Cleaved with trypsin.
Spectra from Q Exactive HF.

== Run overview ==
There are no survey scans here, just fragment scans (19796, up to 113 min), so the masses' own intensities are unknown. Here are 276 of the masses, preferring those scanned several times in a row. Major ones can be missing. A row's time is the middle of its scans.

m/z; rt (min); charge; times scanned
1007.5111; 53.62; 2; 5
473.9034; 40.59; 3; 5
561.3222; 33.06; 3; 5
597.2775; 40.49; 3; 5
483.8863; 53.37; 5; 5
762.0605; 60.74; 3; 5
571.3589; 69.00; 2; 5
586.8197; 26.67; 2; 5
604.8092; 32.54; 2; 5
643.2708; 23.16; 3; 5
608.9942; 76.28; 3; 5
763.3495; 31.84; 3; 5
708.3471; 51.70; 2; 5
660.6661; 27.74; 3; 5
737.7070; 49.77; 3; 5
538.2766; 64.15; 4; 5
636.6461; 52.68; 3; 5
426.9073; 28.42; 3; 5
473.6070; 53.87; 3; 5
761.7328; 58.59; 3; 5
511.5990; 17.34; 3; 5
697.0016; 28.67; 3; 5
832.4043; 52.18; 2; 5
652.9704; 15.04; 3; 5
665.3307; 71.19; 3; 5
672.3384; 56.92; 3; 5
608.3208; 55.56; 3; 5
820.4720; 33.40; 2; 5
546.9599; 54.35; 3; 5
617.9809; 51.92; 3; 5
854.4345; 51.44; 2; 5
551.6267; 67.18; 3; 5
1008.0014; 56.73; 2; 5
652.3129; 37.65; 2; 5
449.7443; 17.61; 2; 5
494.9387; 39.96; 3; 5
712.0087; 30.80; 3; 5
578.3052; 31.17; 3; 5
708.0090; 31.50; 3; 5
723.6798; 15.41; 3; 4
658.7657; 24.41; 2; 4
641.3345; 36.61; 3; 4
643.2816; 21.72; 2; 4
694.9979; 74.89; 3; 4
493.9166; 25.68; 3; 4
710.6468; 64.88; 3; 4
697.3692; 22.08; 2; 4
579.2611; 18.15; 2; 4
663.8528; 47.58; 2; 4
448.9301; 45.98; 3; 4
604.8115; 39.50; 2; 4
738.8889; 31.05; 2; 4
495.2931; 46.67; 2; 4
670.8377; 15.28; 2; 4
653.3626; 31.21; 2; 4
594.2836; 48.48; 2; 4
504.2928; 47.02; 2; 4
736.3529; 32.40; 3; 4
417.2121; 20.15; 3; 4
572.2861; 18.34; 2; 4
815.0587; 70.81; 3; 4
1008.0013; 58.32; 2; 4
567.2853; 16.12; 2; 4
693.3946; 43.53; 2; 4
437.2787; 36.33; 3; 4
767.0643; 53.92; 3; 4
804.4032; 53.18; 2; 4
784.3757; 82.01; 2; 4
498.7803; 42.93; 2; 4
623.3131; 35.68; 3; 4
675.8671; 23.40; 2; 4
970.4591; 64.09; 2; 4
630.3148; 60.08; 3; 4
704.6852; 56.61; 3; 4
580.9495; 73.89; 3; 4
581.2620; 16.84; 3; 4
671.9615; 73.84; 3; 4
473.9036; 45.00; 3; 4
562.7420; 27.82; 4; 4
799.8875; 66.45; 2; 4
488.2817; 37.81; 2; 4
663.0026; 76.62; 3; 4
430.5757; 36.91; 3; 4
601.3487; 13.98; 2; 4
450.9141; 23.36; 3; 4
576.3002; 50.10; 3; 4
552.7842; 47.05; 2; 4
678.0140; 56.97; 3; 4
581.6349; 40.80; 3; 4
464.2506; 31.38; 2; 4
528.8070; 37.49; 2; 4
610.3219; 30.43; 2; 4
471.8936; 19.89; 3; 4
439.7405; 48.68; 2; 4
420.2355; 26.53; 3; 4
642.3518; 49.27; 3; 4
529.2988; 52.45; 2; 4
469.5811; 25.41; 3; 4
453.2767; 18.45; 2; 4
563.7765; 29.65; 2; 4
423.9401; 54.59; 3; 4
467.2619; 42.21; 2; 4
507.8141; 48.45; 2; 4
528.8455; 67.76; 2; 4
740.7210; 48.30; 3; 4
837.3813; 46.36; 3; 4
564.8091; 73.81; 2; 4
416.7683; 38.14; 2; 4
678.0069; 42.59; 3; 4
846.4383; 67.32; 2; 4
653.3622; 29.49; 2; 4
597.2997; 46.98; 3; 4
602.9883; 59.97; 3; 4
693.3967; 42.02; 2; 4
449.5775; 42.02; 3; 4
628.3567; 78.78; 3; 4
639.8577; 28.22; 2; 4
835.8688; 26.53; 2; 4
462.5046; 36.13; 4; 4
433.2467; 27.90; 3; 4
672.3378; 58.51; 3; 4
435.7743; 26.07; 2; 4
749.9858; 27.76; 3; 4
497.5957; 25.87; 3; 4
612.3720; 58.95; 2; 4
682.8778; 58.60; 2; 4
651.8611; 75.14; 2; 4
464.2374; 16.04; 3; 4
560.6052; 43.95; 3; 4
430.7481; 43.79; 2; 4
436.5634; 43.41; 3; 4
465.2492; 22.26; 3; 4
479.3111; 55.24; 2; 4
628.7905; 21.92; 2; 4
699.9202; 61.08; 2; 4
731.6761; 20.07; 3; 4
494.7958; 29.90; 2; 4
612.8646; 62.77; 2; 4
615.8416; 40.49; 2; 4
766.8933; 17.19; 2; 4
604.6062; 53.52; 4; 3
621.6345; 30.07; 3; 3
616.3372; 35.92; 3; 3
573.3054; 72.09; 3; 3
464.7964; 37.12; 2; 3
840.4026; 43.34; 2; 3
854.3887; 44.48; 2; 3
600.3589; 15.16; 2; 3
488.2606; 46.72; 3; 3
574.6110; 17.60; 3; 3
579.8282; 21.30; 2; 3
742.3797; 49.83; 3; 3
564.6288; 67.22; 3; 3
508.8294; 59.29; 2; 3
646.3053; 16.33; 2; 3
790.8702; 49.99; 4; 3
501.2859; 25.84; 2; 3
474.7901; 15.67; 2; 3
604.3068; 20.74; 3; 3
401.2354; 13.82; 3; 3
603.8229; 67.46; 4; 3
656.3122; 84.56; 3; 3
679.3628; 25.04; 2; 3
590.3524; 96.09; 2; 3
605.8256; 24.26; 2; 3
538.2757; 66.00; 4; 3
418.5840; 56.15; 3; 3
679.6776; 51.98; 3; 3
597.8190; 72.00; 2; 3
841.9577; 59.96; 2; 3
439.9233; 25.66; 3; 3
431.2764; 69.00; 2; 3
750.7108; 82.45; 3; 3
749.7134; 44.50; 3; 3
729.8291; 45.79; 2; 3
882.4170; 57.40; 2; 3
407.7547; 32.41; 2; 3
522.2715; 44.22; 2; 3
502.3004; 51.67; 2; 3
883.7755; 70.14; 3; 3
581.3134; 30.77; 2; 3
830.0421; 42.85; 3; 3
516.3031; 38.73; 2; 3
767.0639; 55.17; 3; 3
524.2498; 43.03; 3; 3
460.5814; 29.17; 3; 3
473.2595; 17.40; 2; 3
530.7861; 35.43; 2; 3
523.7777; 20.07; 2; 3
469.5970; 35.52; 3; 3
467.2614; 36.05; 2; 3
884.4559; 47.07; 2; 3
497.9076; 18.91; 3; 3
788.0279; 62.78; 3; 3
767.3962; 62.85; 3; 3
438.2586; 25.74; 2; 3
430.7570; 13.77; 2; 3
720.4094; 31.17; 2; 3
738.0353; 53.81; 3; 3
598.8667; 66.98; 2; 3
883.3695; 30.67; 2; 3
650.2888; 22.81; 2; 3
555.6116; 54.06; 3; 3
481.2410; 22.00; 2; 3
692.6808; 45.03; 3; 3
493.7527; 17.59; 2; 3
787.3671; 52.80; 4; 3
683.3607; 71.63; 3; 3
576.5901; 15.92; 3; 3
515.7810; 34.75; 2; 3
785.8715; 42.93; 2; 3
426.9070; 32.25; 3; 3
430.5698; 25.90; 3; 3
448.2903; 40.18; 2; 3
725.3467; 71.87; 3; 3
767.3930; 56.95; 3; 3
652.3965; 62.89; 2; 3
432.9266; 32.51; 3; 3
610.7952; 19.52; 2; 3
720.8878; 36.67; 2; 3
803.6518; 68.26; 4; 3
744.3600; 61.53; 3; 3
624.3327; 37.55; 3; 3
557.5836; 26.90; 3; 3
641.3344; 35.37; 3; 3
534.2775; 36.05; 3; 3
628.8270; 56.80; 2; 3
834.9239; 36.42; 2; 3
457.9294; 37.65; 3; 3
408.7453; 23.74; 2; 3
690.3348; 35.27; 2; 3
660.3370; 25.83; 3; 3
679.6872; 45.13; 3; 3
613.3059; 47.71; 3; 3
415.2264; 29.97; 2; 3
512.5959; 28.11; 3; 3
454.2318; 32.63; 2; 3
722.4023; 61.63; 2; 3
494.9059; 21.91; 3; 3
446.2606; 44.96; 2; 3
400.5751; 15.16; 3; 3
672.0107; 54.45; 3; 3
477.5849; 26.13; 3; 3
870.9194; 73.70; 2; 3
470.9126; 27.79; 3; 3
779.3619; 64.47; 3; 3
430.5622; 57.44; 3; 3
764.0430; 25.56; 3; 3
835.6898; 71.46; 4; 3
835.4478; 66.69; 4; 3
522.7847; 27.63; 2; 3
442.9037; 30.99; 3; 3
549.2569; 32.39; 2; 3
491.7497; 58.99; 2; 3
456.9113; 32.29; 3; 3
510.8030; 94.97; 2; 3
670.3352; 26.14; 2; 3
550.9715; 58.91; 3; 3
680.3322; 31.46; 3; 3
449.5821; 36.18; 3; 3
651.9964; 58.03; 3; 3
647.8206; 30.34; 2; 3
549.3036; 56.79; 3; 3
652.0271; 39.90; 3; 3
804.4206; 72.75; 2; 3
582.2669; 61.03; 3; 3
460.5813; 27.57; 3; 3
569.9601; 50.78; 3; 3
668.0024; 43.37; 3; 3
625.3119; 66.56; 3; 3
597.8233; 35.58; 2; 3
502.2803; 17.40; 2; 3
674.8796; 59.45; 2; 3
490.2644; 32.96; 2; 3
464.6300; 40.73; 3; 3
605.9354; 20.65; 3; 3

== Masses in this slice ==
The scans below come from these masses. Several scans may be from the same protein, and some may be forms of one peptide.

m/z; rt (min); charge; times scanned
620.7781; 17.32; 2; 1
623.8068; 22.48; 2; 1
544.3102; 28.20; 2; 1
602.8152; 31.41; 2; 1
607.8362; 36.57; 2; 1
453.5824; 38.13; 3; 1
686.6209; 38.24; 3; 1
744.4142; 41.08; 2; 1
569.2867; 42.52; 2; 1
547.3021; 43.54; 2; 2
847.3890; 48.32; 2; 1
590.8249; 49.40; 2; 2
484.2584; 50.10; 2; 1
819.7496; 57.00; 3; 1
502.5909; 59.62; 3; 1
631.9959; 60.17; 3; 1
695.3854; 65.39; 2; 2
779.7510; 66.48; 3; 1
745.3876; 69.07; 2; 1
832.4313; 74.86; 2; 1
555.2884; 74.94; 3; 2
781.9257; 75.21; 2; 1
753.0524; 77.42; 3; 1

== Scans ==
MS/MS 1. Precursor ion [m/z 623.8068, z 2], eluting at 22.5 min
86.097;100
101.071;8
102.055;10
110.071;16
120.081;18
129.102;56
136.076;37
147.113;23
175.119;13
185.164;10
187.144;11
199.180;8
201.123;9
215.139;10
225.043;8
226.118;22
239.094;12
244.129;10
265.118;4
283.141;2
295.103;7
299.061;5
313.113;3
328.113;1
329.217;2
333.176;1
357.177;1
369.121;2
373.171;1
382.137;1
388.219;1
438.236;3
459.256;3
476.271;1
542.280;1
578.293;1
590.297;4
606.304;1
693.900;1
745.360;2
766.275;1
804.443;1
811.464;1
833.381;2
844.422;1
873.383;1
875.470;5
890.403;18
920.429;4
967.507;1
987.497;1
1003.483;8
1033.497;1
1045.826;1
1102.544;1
Assigned peaks: 86.097 imm. L/I, 102.055 imm. E, 129.102 y1-H2O, 147.113 y1, 226.118 b3-H2O, 244.129 b3, 388.219 y4, 459.256 y5, 590.297 y6, 833.381 y8, 873.383 y9-NH3, 890.403 y9, 1003.483 y10
Candidate sequences:
  GSVIGNEMAGSPK [high]

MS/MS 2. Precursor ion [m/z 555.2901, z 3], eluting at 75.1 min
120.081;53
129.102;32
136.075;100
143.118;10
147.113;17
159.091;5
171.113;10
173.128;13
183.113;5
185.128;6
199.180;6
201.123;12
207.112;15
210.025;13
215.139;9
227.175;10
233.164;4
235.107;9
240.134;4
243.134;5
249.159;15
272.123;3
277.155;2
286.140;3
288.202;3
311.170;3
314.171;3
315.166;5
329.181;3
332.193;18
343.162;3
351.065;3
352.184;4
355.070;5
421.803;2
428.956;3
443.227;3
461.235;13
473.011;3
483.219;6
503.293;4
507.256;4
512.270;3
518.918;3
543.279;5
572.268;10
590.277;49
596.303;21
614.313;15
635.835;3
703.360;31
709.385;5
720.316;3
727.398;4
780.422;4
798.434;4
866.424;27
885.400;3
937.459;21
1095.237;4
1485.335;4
Assigned peaks: 129.102 y1-H2O, 136.075 imm. Y, 143.118 a2, 147.113 y1, 171.113 b2, 185.128 int AI, 201.123 y2-NH3, 207.112 int AY-CO, 215.139 int IE-CO, 235.107 int AY, 243.134 int IE, 249.159 int YI-CO, 272.123 int VGD, 277.155 int YI, 315.166 y3-NH3, 332.193 y3, 343.162 int VGDA, 352.184 y6++, 443.227 y4-H2O, 461.235 y4, 543.279 b6, 572.268 y5-H2O, 590.277 y5, 596.303 b7-H2O, 614.313 b7, 703.360 y6, 709.385 b8-H2O, 727.398 b8, 780.422 b9-H2O, 798.434 b9, 866.424 y7, 937.459 y8
Candidate sequences:
  IGTVGDAIAYIEENAK [fairly high]

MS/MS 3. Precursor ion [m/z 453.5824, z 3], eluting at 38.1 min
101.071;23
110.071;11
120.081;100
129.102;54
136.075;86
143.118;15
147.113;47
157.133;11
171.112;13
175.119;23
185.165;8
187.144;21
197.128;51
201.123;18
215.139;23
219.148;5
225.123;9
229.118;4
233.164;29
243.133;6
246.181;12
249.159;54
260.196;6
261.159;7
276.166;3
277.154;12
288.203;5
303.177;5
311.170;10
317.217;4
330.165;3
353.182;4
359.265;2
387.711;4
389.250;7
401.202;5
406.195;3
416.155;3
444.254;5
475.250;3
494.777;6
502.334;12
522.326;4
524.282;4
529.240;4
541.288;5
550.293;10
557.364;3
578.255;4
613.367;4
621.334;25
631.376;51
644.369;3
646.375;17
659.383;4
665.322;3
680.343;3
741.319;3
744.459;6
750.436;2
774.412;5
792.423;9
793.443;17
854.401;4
Assigned peaks: 101.071 imm. Q, 110.071 imm. H, 129.102 y1-H2O, 136.075 imm. Y, 147.113 y1, 215.139 a2, 225.123 b2-H2O, 243.133 b2, 246.181 y2, 330.165 int TLD, 353.182 b3-H2O, 359.265 y3, 387.711 y6++, 416.155 int DHY, 444.254 y7++, 494.777 y8++, 522.326 y4, 529.240 int LDHY, 550.293 y9-NH3++, 659.383 y5, 774.412 y6
Candidate sequences:
  ELQTLDHYLVK [high]

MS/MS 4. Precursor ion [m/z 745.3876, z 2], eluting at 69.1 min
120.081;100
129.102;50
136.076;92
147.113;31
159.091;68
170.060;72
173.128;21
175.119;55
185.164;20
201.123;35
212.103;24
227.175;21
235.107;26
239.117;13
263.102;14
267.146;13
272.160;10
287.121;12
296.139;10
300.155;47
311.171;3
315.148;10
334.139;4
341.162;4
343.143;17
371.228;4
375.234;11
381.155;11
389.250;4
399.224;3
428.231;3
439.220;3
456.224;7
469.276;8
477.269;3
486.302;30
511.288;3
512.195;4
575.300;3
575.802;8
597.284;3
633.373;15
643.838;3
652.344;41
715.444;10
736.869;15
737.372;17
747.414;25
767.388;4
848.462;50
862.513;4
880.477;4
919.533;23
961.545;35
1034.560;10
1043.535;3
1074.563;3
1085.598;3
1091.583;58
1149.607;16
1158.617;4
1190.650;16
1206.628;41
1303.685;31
Assigned peaks: 120.081 imm. F, 159.091 imm. W, 175.119 y1, 212.103 int PGG, 341.162 b3, 343.143 int PGGM, 389.250 y3, 456.224 int PGGML, 469.276 y4-NH3, 486.302 y4, 633.373 y5, 652.344 y12++, 736.869 prec-NH3++, 737.372 prec-NH3++ M+1, 747.414 y6, 848.462 y7, 961.545 y8, 1149.607 y10, 1206.628 y11, 1303.685 y12
Candidate sequences:
  WPGGMLTNFPTIR [high]

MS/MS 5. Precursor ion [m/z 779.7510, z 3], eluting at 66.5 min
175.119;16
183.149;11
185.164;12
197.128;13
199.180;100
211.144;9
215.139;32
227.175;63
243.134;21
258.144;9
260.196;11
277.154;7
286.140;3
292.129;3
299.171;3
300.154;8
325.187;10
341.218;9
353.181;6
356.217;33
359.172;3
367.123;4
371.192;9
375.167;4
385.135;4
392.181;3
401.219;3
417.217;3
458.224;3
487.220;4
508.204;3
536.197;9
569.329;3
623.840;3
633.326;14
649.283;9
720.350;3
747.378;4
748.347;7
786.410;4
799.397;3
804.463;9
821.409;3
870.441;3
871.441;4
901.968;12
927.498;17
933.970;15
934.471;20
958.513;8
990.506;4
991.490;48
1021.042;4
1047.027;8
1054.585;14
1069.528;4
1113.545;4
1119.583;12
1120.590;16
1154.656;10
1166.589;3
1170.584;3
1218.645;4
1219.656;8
Assigned peaks: 199.180 a2, 215.139 int LE-CO, 227.175 b2, 243.134 int LE, 260.196 y2, 277.154 int YI, 300.154 int EIG, 356.217 b3, 359.172 int PFN, 371.192 int EIGA, 392.181 int DYI, 487.220 int PM[+15.9949]EL, 569.329 y5-CH4SO, 633.326 y5, 901.968 y16-CH4SO++, 933.970 y16++, 934.471 y16++ M+1, 958.513 y17-CH4SO++, 990.506 y17++, 991.490 y8, 1119.583 y9, 1120.590 y9 M+1, 1154.656 y10-CH4SO, 1218.645 y10, 1219.656 y10 M+1
Candidate sequences:
  LLEIGAEDYIVKPFNPM[+15.9949]ELK as its M+2 isotope [fairly high]

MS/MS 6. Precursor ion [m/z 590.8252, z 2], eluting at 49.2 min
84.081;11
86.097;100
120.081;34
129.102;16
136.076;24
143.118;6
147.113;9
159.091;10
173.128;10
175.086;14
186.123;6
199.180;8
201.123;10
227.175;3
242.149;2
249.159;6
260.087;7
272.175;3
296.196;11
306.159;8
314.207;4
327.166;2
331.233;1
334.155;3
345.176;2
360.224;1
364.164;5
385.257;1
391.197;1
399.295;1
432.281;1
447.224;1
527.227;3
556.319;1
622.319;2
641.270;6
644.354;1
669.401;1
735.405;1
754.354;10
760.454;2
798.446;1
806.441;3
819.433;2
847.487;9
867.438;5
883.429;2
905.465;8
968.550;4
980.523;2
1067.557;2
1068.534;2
Assigned peaks: 84.081 imm. K-NH3, 86.097 imm. L/I, 129.102 y1-H2O, 136.076 imm. Y, 147.113 y1, 173.128 a2, 186.123 y2-H2O, 199.180 int LL-CO, 201.123 b2, 227.175 int LL, 296.196 b3-H2O, 314.207 b3, 364.164 y3, 391.197 int LNY, 527.227 y4, 641.270 y5, 754.354 y6, 867.438 y7, 980.523 y8, 1067.557 y9
Candidate sequences:
  LSLLLNYC[+57.0215]GK [high]

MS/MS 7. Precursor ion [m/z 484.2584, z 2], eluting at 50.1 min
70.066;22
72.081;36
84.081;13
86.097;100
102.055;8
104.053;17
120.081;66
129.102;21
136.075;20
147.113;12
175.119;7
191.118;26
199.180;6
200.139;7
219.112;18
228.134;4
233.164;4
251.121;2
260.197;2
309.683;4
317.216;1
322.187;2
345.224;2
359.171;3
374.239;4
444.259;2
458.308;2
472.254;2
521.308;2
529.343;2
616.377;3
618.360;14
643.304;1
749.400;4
Assigned peaks: 70.066 imm. P, 84.081 imm. K-NH3, 86.097 imm. L/I, 104.053 imm. M, 120.081 imm. F, 129.102 y1-H2O, 147.113 y1, 191.118 a2, 219.112 b2, 228.134 int GGI, 260.197 y2, 309.683 y6++, 317.216 y3, 359.171 int PFGG, 374.239 y4, 472.254 int PFGGI, 521.308 y5, 618.360 y6, 749.400 y7
Candidate sequences:
  AFMPFGGIK [high]

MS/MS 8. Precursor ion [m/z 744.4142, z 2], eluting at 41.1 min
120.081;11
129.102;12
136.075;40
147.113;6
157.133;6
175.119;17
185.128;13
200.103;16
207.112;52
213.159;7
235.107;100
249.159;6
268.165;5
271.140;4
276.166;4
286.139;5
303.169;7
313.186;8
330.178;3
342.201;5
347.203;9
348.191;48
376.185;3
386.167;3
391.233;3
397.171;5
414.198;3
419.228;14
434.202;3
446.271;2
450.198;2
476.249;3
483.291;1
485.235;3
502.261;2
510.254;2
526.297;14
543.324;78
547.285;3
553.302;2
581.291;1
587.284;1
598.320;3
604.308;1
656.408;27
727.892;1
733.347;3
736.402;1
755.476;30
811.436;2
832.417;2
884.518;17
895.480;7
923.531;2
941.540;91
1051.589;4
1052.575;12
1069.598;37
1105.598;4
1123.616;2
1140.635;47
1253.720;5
Assigned peaks: 136.075 imm. Y, 157.133 int IA-CO, 175.119 y1, 185.128 int IA, 200.103 int AQ, 207.112 a2, 213.159 int VI, 235.107 b2, 268.165 int PVA, 276.166 y2, 286.139 int GEV, 313.186 int IAQ, 330.178 b3-H2O, 342.201 int EVI, 347.203 y3, 348.191 b3, 386.167 int AQGE, 391.233 a4, 414.198 int QGEV, 419.228 b4, 446.271 y4, 476.249 int YIAQ, 526.297 y5-NH3, 543.324 y5, 547.285 b5, 587.284 b6-NH3, 604.308 b6, 656.408 y6, 733.347 b7, 755.476 y7, 832.417 b8, 884.518 y8, 923.531 y9-H2O, 941.540 y9, 1051.589 y10-H2O, 1052.575 y10-NH3, 1069.598 y10, 1123.616 b11-H2O, 1140.635 y11, 1253.720 y12
Candidate sequences:
  AYIAQGEVIPVATR [high]

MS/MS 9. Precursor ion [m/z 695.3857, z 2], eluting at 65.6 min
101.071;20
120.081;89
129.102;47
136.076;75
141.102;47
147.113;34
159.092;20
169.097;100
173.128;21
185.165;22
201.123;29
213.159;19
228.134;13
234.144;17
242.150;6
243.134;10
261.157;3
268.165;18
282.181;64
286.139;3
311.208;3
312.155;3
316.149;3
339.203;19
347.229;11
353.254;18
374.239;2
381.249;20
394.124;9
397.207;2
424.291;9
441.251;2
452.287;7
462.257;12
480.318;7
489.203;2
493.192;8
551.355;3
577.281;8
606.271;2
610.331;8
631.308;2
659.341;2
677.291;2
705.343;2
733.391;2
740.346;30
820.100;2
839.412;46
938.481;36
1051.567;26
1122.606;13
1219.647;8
Assigned peaks: 129.102 y1-H2O, 136.076 imm. Y, 147.113 y1, 234.144 y2, 268.165 b3, 282.181 int LPA, 311.208 a4, 316.149 int DLS, 339.203 b4, 347.229 y3, 381.249 int PALV, 394.124 int YDD, 424.291 a5, 452.287 b5, 462.257 y4, 480.318 int PALVV, 493.192 int VYDD, 551.355 b6, 577.281 y5, 610.331 y11++, 740.346 y6, 839.412 y7, 938.481 y8, 1051.567 y9, 1122.606 y10, 1219.647 y11
Candidate sequences:
  GLPALVVYDDLSK [high]

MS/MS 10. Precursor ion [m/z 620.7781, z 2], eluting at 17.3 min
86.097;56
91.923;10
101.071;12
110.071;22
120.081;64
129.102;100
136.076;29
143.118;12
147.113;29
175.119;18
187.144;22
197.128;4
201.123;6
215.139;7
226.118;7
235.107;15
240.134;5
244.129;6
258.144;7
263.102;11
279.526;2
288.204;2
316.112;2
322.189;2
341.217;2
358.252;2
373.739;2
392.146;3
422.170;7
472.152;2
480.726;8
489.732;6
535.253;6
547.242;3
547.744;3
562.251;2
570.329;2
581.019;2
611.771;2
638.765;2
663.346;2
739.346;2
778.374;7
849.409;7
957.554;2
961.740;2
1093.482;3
Assigned peaks: 86.097 imm. L/I, 120.081 imm. F, 129.102 y1-H2O, 147.113 y1, 235.107 a2, 244.129 y2-H2O, 263.102 b2, 316.112 int DEA, 392.146 b3, 422.170 y3, 480.726 y8-H2O++, 489.732 y8++, 535.253 y4, 547.242 y9++, 547.744 y9++ M+1, 611.771 prec-H2O++, 663.346 y5, 778.374 y6, 849.409 y7, 1093.482 y9
Candidate sequences:
  FDEADKLC[+57.0215]DK [high]

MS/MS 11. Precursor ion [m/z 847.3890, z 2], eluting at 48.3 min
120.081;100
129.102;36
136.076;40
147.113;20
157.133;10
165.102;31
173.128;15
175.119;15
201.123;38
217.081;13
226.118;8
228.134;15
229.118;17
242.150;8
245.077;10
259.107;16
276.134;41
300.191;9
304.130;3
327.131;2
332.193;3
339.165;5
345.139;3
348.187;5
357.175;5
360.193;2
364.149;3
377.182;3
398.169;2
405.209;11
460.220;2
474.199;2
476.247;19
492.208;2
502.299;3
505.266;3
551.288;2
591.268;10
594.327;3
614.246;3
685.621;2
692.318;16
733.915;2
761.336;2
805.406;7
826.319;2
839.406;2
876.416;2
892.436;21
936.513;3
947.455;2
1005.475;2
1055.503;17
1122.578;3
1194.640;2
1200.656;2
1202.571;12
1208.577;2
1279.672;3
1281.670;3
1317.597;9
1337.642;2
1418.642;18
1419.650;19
Assigned peaks: 120.081 imm. F, 129.102 y1-H2O, 136.076 imm. Y, 147.113 y1, 173.128 int SL-CO, 201.123 int SL, 217.081 int TD, 259.107 b2-NH3, 276.134 b2, 327.131 int QTD-H2O, 345.139 int QTD, 348.187 y3, 364.149 int TDF, 377.182 b3, 398.169 int FYS, 405.209 y4, 474.199 b4-H2O, 476.247 y5, 492.208 b4, 591.268 y6, 692.318 y7, 805.406 y8, 892.436 y9, 1055.503 y10, 1202.571 y11, 1317.597 y12, 1418.642 y13, 1419.650 y13 M+1
Candidate sequences:
  FQTDFYSLTDAGSNK [low]
  FQTDFYSITDAGSNK [low]
Mass alone cannot separate the I and L versions.

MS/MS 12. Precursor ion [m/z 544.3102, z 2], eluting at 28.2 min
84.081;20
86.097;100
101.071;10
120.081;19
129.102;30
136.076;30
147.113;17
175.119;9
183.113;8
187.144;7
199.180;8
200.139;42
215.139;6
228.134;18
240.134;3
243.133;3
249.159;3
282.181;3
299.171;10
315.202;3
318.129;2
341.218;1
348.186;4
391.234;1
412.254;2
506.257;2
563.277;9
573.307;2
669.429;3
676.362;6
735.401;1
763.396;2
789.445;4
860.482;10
Assigned peaks: 84.081 imm. K-NH3, 86.097 imm. L/I, 129.102 y1-H2O, 147.113 y1, 200.139 a2, 228.134 b2, 299.171 b3, 348.186 y4, 412.254 b4, 506.257 y6, 563.277 y7, 676.362 y8, 789.445 y9, 860.482 y10
Candidate sequences:
  NIALIGSAGSGK [high]

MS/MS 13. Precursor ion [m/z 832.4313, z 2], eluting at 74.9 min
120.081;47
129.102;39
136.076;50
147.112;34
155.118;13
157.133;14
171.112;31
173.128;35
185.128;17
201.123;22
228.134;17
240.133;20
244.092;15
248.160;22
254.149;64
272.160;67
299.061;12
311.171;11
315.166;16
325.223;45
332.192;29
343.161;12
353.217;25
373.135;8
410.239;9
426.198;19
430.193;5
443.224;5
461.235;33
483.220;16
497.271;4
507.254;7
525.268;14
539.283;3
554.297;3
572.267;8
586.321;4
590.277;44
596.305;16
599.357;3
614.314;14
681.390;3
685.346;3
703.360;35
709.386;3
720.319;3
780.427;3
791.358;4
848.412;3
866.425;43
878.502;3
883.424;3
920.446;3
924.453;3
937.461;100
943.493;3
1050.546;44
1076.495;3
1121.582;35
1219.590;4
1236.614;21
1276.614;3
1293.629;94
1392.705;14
Same neutral mass as scan 2, at another charge and at about the same time. Recurring here: that scan's b7, y1, y3, y4, y5, y6, y7 and y8.
Assigned peaks: 129.102 y1-H2O, 136.076 imm. Y, 147.112 y1, 157.133 int AI-CO, 171.112 b2, 185.128 int AI, 201.123 y2-NH3, 244.092 int EN, 254.149 b3-H2O, 272.160 b3, 315.166 y3-NH3, 332.192 y3, 343.161 int VGDA, 353.217 b4-H2O, 373.135 int EEN, 410.239 b5-H2O, 443.224 y4-H2O, 461.235 y4, 525.268 b6-H2O, 572.267 y5-H2O, 586.321 a7, 590.277 y5, 596.305 b7-H2O, 614.314 b7, 685.346 y6-H2O, 703.360 y6, 709.386 b8-H2O, 780.427 b9-H2O, 848.412 y7-H2O, 866.425 y7, 937.461 y8, 943.493 b10-H2O, 1050.546 y9, 1121.582 y10, 1219.590 y11-NH3, 1236.614 y11, 1276.614 y12-NH3, 1293.629 y12, 1392.705 y13
Candidate sequences:
  IGTVGDAIAYIEENAK [high]

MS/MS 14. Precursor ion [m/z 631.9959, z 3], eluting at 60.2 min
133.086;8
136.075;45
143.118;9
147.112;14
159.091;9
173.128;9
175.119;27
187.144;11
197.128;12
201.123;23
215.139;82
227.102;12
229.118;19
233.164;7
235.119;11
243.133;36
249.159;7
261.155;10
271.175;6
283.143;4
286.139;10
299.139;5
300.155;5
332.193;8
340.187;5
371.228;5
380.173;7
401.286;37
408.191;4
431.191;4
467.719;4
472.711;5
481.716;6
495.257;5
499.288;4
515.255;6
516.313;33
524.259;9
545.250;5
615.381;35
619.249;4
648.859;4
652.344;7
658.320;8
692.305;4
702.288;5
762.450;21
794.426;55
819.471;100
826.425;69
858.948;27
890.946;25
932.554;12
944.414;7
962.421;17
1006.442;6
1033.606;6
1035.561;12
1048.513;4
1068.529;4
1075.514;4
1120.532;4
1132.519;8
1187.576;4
Assigned peaks: 175.119 y1, 201.123 int DL-CO, 215.139 a2, 229.118 int DL, 243.133 b2, 271.175 y2-NH3, 300.155 b3, 401.286 y3, 431.191 b7++, 472.711 b8-H2O++, 481.716 b8++, 499.288 y4-NH3, 516.313 y4, 615.381 y5, 762.450 y6, 794.426 y14-CH4SO++, 819.471 y7, 826.425 y14++, 858.948 y15-CH4SO++, 890.946 y15++, 932.554 y8, 944.414 b8-H2O, 962.421 b8, 1033.606 y9, 1068.529 b10-CH4SO, 1075.514 b9, 1132.519 b10
Candidate sequences:
  LEGEREM[+15.9949]TLGFVDLLR [high]

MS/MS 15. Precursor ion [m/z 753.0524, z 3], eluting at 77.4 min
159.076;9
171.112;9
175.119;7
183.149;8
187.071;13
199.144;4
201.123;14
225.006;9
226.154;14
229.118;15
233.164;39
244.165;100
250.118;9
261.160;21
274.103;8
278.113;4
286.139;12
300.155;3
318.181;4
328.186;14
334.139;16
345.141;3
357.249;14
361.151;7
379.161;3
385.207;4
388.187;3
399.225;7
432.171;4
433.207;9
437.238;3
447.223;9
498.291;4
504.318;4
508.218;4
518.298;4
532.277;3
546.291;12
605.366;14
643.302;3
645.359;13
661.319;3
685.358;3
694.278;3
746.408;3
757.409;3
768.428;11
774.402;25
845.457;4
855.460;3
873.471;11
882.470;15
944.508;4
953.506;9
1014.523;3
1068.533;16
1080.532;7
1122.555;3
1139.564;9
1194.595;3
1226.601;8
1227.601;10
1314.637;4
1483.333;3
Assigned peaks: 159.076 int AS, 171.112 int VA, 187.071 int GE, 199.144 int VV, 201.123 int EV-CO, 226.154 y2-H2O, 229.118 int EV, 233.164 a2, 244.165 y2, 250.118 int NY-CO, 261.160 b2, 274.103 int SAD, 278.113 int NY, 286.139 int GEV, 300.155 int EVA, 318.181 b3, 328.186 int EVV, 334.139 int FGE, 345.141 int SADA, 357.249 y3, 361.151 int NYT-H2O, 379.161 int NYT, 385.207 int GEVV, 399.225 int VEVA, 433.207 int FGEV, 447.223 b4, 504.318 y4, 518.298 a5, 546.291 b5, 605.366 y5, 645.359 b6, 746.408 a7, 768.428 y6, 774.402 b7, 855.460 b8-H2O, 873.471 b8, 882.470 y7, 944.508 b9, 953.506 y8, 1068.533 y9, 1122.555 y10-NH3, 1139.564 y10, 1226.601 y11, 1227.601 y11 M+1
Candidate sequences:
  LFGEVVEVASSADANYTFIPK [high]

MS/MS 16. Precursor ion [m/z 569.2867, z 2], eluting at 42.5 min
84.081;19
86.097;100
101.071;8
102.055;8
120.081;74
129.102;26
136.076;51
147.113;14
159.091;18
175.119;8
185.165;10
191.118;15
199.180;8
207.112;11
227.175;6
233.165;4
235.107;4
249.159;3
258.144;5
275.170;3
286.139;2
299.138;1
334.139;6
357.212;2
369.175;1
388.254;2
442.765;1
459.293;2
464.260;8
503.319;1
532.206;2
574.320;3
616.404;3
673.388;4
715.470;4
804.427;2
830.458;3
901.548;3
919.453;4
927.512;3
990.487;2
Assigned peaks: 84.081 imm. K-NH3, 86.097 imm. L/I, 101.071 imm. Q, 120.081 imm. F, 129.102 y1-H2O, 147.113 y1, 191.118 a2, 258.144 y2-NH3, 275.170 y2, 286.139 int VDA, 334.139 b3, 388.254 y3, 459.293 y4, 574.320 y5, 673.388 y6, 804.427 y7, 919.453 y8, 990.487 y9
Candidate sequences:
  FADMVDALQK [high]

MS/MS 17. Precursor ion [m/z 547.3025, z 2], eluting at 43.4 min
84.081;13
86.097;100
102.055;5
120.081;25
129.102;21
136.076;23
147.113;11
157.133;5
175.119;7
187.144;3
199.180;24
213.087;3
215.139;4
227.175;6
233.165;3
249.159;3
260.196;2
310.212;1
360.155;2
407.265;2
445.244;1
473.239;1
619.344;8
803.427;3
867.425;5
Assigned peaks: 84.081 imm. K-NH3, 86.097 imm. L/I, 120.081 imm. F, 129.102 y1-H2O, 147.113 y1, 187.144 int IT-CO, 199.180 a2, 213.087 int PD, 215.139 int IT, 227.175 b2, 260.196 y2, 310.212 b3-H2O, 360.155 int PDF, 407.265 y3, 473.239 int PDFL, 619.344 y5, 803.427 y7-CH4SO, 867.425 y7
Candidate sequences:
  IITM[+15.9949]PDFLK [high]

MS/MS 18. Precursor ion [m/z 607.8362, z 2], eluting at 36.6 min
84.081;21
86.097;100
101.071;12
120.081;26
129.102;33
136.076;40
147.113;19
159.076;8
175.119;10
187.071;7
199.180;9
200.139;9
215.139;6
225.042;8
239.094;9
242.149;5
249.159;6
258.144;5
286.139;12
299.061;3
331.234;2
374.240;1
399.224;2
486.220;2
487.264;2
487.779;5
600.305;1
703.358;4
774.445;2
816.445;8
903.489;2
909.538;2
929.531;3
Assigned peaks: 84.081 imm. K-NH3, 86.097 imm. L/I, 101.071 imm. Q, 129.102 y1-H2O, 147.113 y1, 159.076 a2, 187.071 b2, 200.139 y2-H2O, 242.149 int QI, 258.144 a3, 286.139 b3, 331.234 y3, 399.224 b4, 486.220 int IEDQ, 703.358 y6, 816.445 y7, 929.531 y8
Candidate sequences:
  ADVLIEDQIAK [high]

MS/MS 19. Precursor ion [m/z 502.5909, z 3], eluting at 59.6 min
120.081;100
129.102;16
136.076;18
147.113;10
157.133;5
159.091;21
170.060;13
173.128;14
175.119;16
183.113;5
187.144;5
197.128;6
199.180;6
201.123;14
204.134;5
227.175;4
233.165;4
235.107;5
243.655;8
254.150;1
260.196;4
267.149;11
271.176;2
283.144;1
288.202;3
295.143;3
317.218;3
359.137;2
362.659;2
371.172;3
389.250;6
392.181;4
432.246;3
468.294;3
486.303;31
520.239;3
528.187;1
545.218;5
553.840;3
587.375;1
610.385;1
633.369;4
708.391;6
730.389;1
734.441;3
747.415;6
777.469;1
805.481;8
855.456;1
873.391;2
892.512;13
Against scan 4, the neutral mass is about 15.99 Da heavier. Recurring here: that scan's y1, y3, y4, y5 and y6.
Assigned peaks: 120.081 imm. F, 159.091 imm. W, 175.119 y1, 243.655 y4++, 271.176 y2-NH3, 288.202 y2, 359.137 int PGGM[+15.9949], 389.250 y3, 468.294 y4-H2O, 486.303 y4, 545.218 b5, 633.369 y5, 730.389 y6-NH3, 747.415 y6, 873.391 b8
Candidate sequences:
  WPGGM[+15.9949]LTNFPTIR [high]

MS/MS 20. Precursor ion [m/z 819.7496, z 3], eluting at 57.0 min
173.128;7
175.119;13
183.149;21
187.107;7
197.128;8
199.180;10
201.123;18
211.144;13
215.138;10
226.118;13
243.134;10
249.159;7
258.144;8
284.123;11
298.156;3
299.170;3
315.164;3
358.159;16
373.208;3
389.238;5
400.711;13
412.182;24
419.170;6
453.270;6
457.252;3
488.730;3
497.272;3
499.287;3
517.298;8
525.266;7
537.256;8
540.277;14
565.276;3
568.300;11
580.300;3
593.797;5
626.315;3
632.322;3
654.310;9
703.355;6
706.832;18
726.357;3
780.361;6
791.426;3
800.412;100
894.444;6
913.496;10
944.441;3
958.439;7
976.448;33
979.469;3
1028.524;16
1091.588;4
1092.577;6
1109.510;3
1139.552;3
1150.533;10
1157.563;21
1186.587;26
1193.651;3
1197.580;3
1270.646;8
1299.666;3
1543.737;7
Assigned peaks: 183.149 int PI-CO, 211.144 int PI, 215.138 int IE-CO, 226.118 int GAP, 243.134 int IE, 258.144 y2-H2O, 284.123 int PEG, 358.159 int IED, 389.238 y3, 400.711 y7++, 412.182 int PADQ, 419.170 b3-H2O, 453.270 int PIIE, 457.252 y8++, 488.730 b9++, 499.287 y4-H2O, 517.298 y4, 525.266 int PADQL, 537.256 b10++, 565.276 b4, 568.300 int PIIED, 593.797 b11++, 632.322 y5, 654.310 int PADQLE, 703.355 y6, 800.412 y7, 913.496 y8, 958.439 b9-H2O, 976.448 b9, 1028.524 y9, 1139.552 y10-H2O, 1157.563 y10, 1186.587 b11, 1270.646 y11, 1299.666 b12, 1543.737 b14
Candidate sequences:
  YSWKPEGGAPIIEDIPADQLEK as its M+1 isotope [high]

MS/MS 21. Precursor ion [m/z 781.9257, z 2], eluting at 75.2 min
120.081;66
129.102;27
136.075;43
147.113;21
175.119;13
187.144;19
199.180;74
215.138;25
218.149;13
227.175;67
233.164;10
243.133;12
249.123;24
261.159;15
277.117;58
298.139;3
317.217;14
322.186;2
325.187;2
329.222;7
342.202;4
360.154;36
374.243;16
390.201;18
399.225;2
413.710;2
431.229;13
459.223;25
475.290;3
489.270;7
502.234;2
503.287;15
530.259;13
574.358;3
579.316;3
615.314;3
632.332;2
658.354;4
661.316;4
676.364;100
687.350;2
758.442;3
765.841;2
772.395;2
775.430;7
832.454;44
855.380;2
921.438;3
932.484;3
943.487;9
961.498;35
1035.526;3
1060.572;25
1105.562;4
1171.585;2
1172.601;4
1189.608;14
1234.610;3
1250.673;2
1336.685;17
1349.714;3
Assigned peaks: 120.081 imm. F, 129.102 y1-H2O, 147.113 y1, 199.180 a2, 218.149 y2, 227.175 b2, 233.164 int LF-CO, 249.123 int FE-CO, 261.159 int LF, 277.117 int FE, 317.217 y3, 360.154 int PFD, 374.243 b3, 390.201 int LFE, 459.223 int VPFD, 475.290 a4, 489.270 int LFEV, 503.287 b4, 530.259 int PFDVA, 579.316 y5, 658.354 y6-H2O, 676.364 y6, 775.430 y7, 832.454 y8, 943.487 y9-H2O, 961.498 y9, 1060.572 y10, 1189.608 y11, 1336.685 y12
Candidate sequences:
  ILFEVEGVPFDVAK [high]

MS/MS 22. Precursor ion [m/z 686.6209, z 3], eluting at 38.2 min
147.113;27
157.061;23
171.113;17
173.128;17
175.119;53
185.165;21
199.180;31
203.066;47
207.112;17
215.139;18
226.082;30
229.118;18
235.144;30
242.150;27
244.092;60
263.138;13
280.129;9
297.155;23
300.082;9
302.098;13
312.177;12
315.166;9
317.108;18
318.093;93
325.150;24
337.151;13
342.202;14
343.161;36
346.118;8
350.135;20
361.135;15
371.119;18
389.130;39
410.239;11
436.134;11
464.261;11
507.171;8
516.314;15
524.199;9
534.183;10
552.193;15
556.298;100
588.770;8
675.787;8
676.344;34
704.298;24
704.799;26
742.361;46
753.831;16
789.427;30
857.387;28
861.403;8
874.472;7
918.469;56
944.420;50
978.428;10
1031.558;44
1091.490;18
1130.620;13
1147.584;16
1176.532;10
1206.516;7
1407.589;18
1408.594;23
Assigned peaks: 175.119 y1, 203.066 b2, 235.144 int YV-CO, 263.138 int YV, 300.082 b3-H2O, 302.098 int DDA, 312.177 y2, 317.108 int GGSD, 318.093 b3, 350.135 int DAY, 361.135 a4, 371.119 b4-H2O, 389.130 b4, 524.199 a5, 534.183 b5-H2O, 552.193 b5, 556.298 y4, 675.787 y12++, 704.298 y13++, 704.799 y13++ M+1, 742.361 y6, 753.831 y14++, 857.387 y7, 944.420 y8, 1091.490 y9, 1206.516 y10, 1407.589 y13, 1408.594 y13 M+1
Candidate sequences:
  SDDAYVGGSDFSDGEPFHR [high]

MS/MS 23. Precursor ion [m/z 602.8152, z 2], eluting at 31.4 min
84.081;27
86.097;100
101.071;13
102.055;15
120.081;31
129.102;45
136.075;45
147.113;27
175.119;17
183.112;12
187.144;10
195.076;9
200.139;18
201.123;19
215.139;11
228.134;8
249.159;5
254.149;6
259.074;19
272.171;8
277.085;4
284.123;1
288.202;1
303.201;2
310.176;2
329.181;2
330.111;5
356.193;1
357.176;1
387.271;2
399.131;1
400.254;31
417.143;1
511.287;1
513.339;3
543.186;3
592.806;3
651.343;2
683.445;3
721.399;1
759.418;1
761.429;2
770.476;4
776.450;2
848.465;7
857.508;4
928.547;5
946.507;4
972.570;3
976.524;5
Assigned peaks: 84.081 imm. K-NH3, 86.097 imm. L/I, 102.055 a1, 129.102 y1-H2O, 147.113 y1, 254.149 int PGV, 259.074 b2-H2O, 277.085 b2, 284.123 b3-CH4SO, 303.201 y3, 330.111 b3-H2O, 400.254 y4, 417.143 b4-H2O, 513.339 y5, 683.445 y7, 770.476 y8, 857.508 y9, 928.547 y10
Candidate sequences:
  EM[+15.9949]ASSGLIPGVK [high]

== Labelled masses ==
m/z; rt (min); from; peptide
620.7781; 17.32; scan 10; FDEADKLC[+57.0215]DK
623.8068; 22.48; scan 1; GSVIGNEMAGSPK
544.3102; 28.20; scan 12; NIALIGSAGSGK
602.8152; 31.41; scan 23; EM[+15.9949]ASSGLIPGVK
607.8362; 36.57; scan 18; ADVLIEDQIAK
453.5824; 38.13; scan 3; ELQTLDHYLVK
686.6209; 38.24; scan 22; SDDAYVGGSDFSDGEPFHR
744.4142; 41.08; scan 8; AYIAQGEVIPVATR
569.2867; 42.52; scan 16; FADMVDALQK
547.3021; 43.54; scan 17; IITM[+15.9949]PDFLK
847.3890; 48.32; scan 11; FQTDFYSLTDAGSNK (I or L uncertain)
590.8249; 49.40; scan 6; LSLLLNYC[+57.0215]GK
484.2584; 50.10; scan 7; AFMPFGGIK
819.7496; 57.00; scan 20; YSWKPEGGAPIIEDIPADQLEK as its M+1 isotope
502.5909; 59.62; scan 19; WPGGM[+15.9949]LTNFPTIR
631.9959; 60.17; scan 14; LEGEREM[+15.9949]TLGFVDLLR
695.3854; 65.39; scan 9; GLPALVVYDDLSK
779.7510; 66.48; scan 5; LLEIGAEDYIVKPFNPM[+15.9949]ELK as its M+2 isotope
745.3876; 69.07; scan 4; WPGGMLTNFPTIR
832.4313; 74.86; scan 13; IGTVGDAIAYIEENAK
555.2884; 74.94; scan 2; IGTVGDAIAYIEENAK
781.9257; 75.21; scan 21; ILFEVEGVPFDVAK
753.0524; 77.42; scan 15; LFGEVVEVASSADANYTFIPK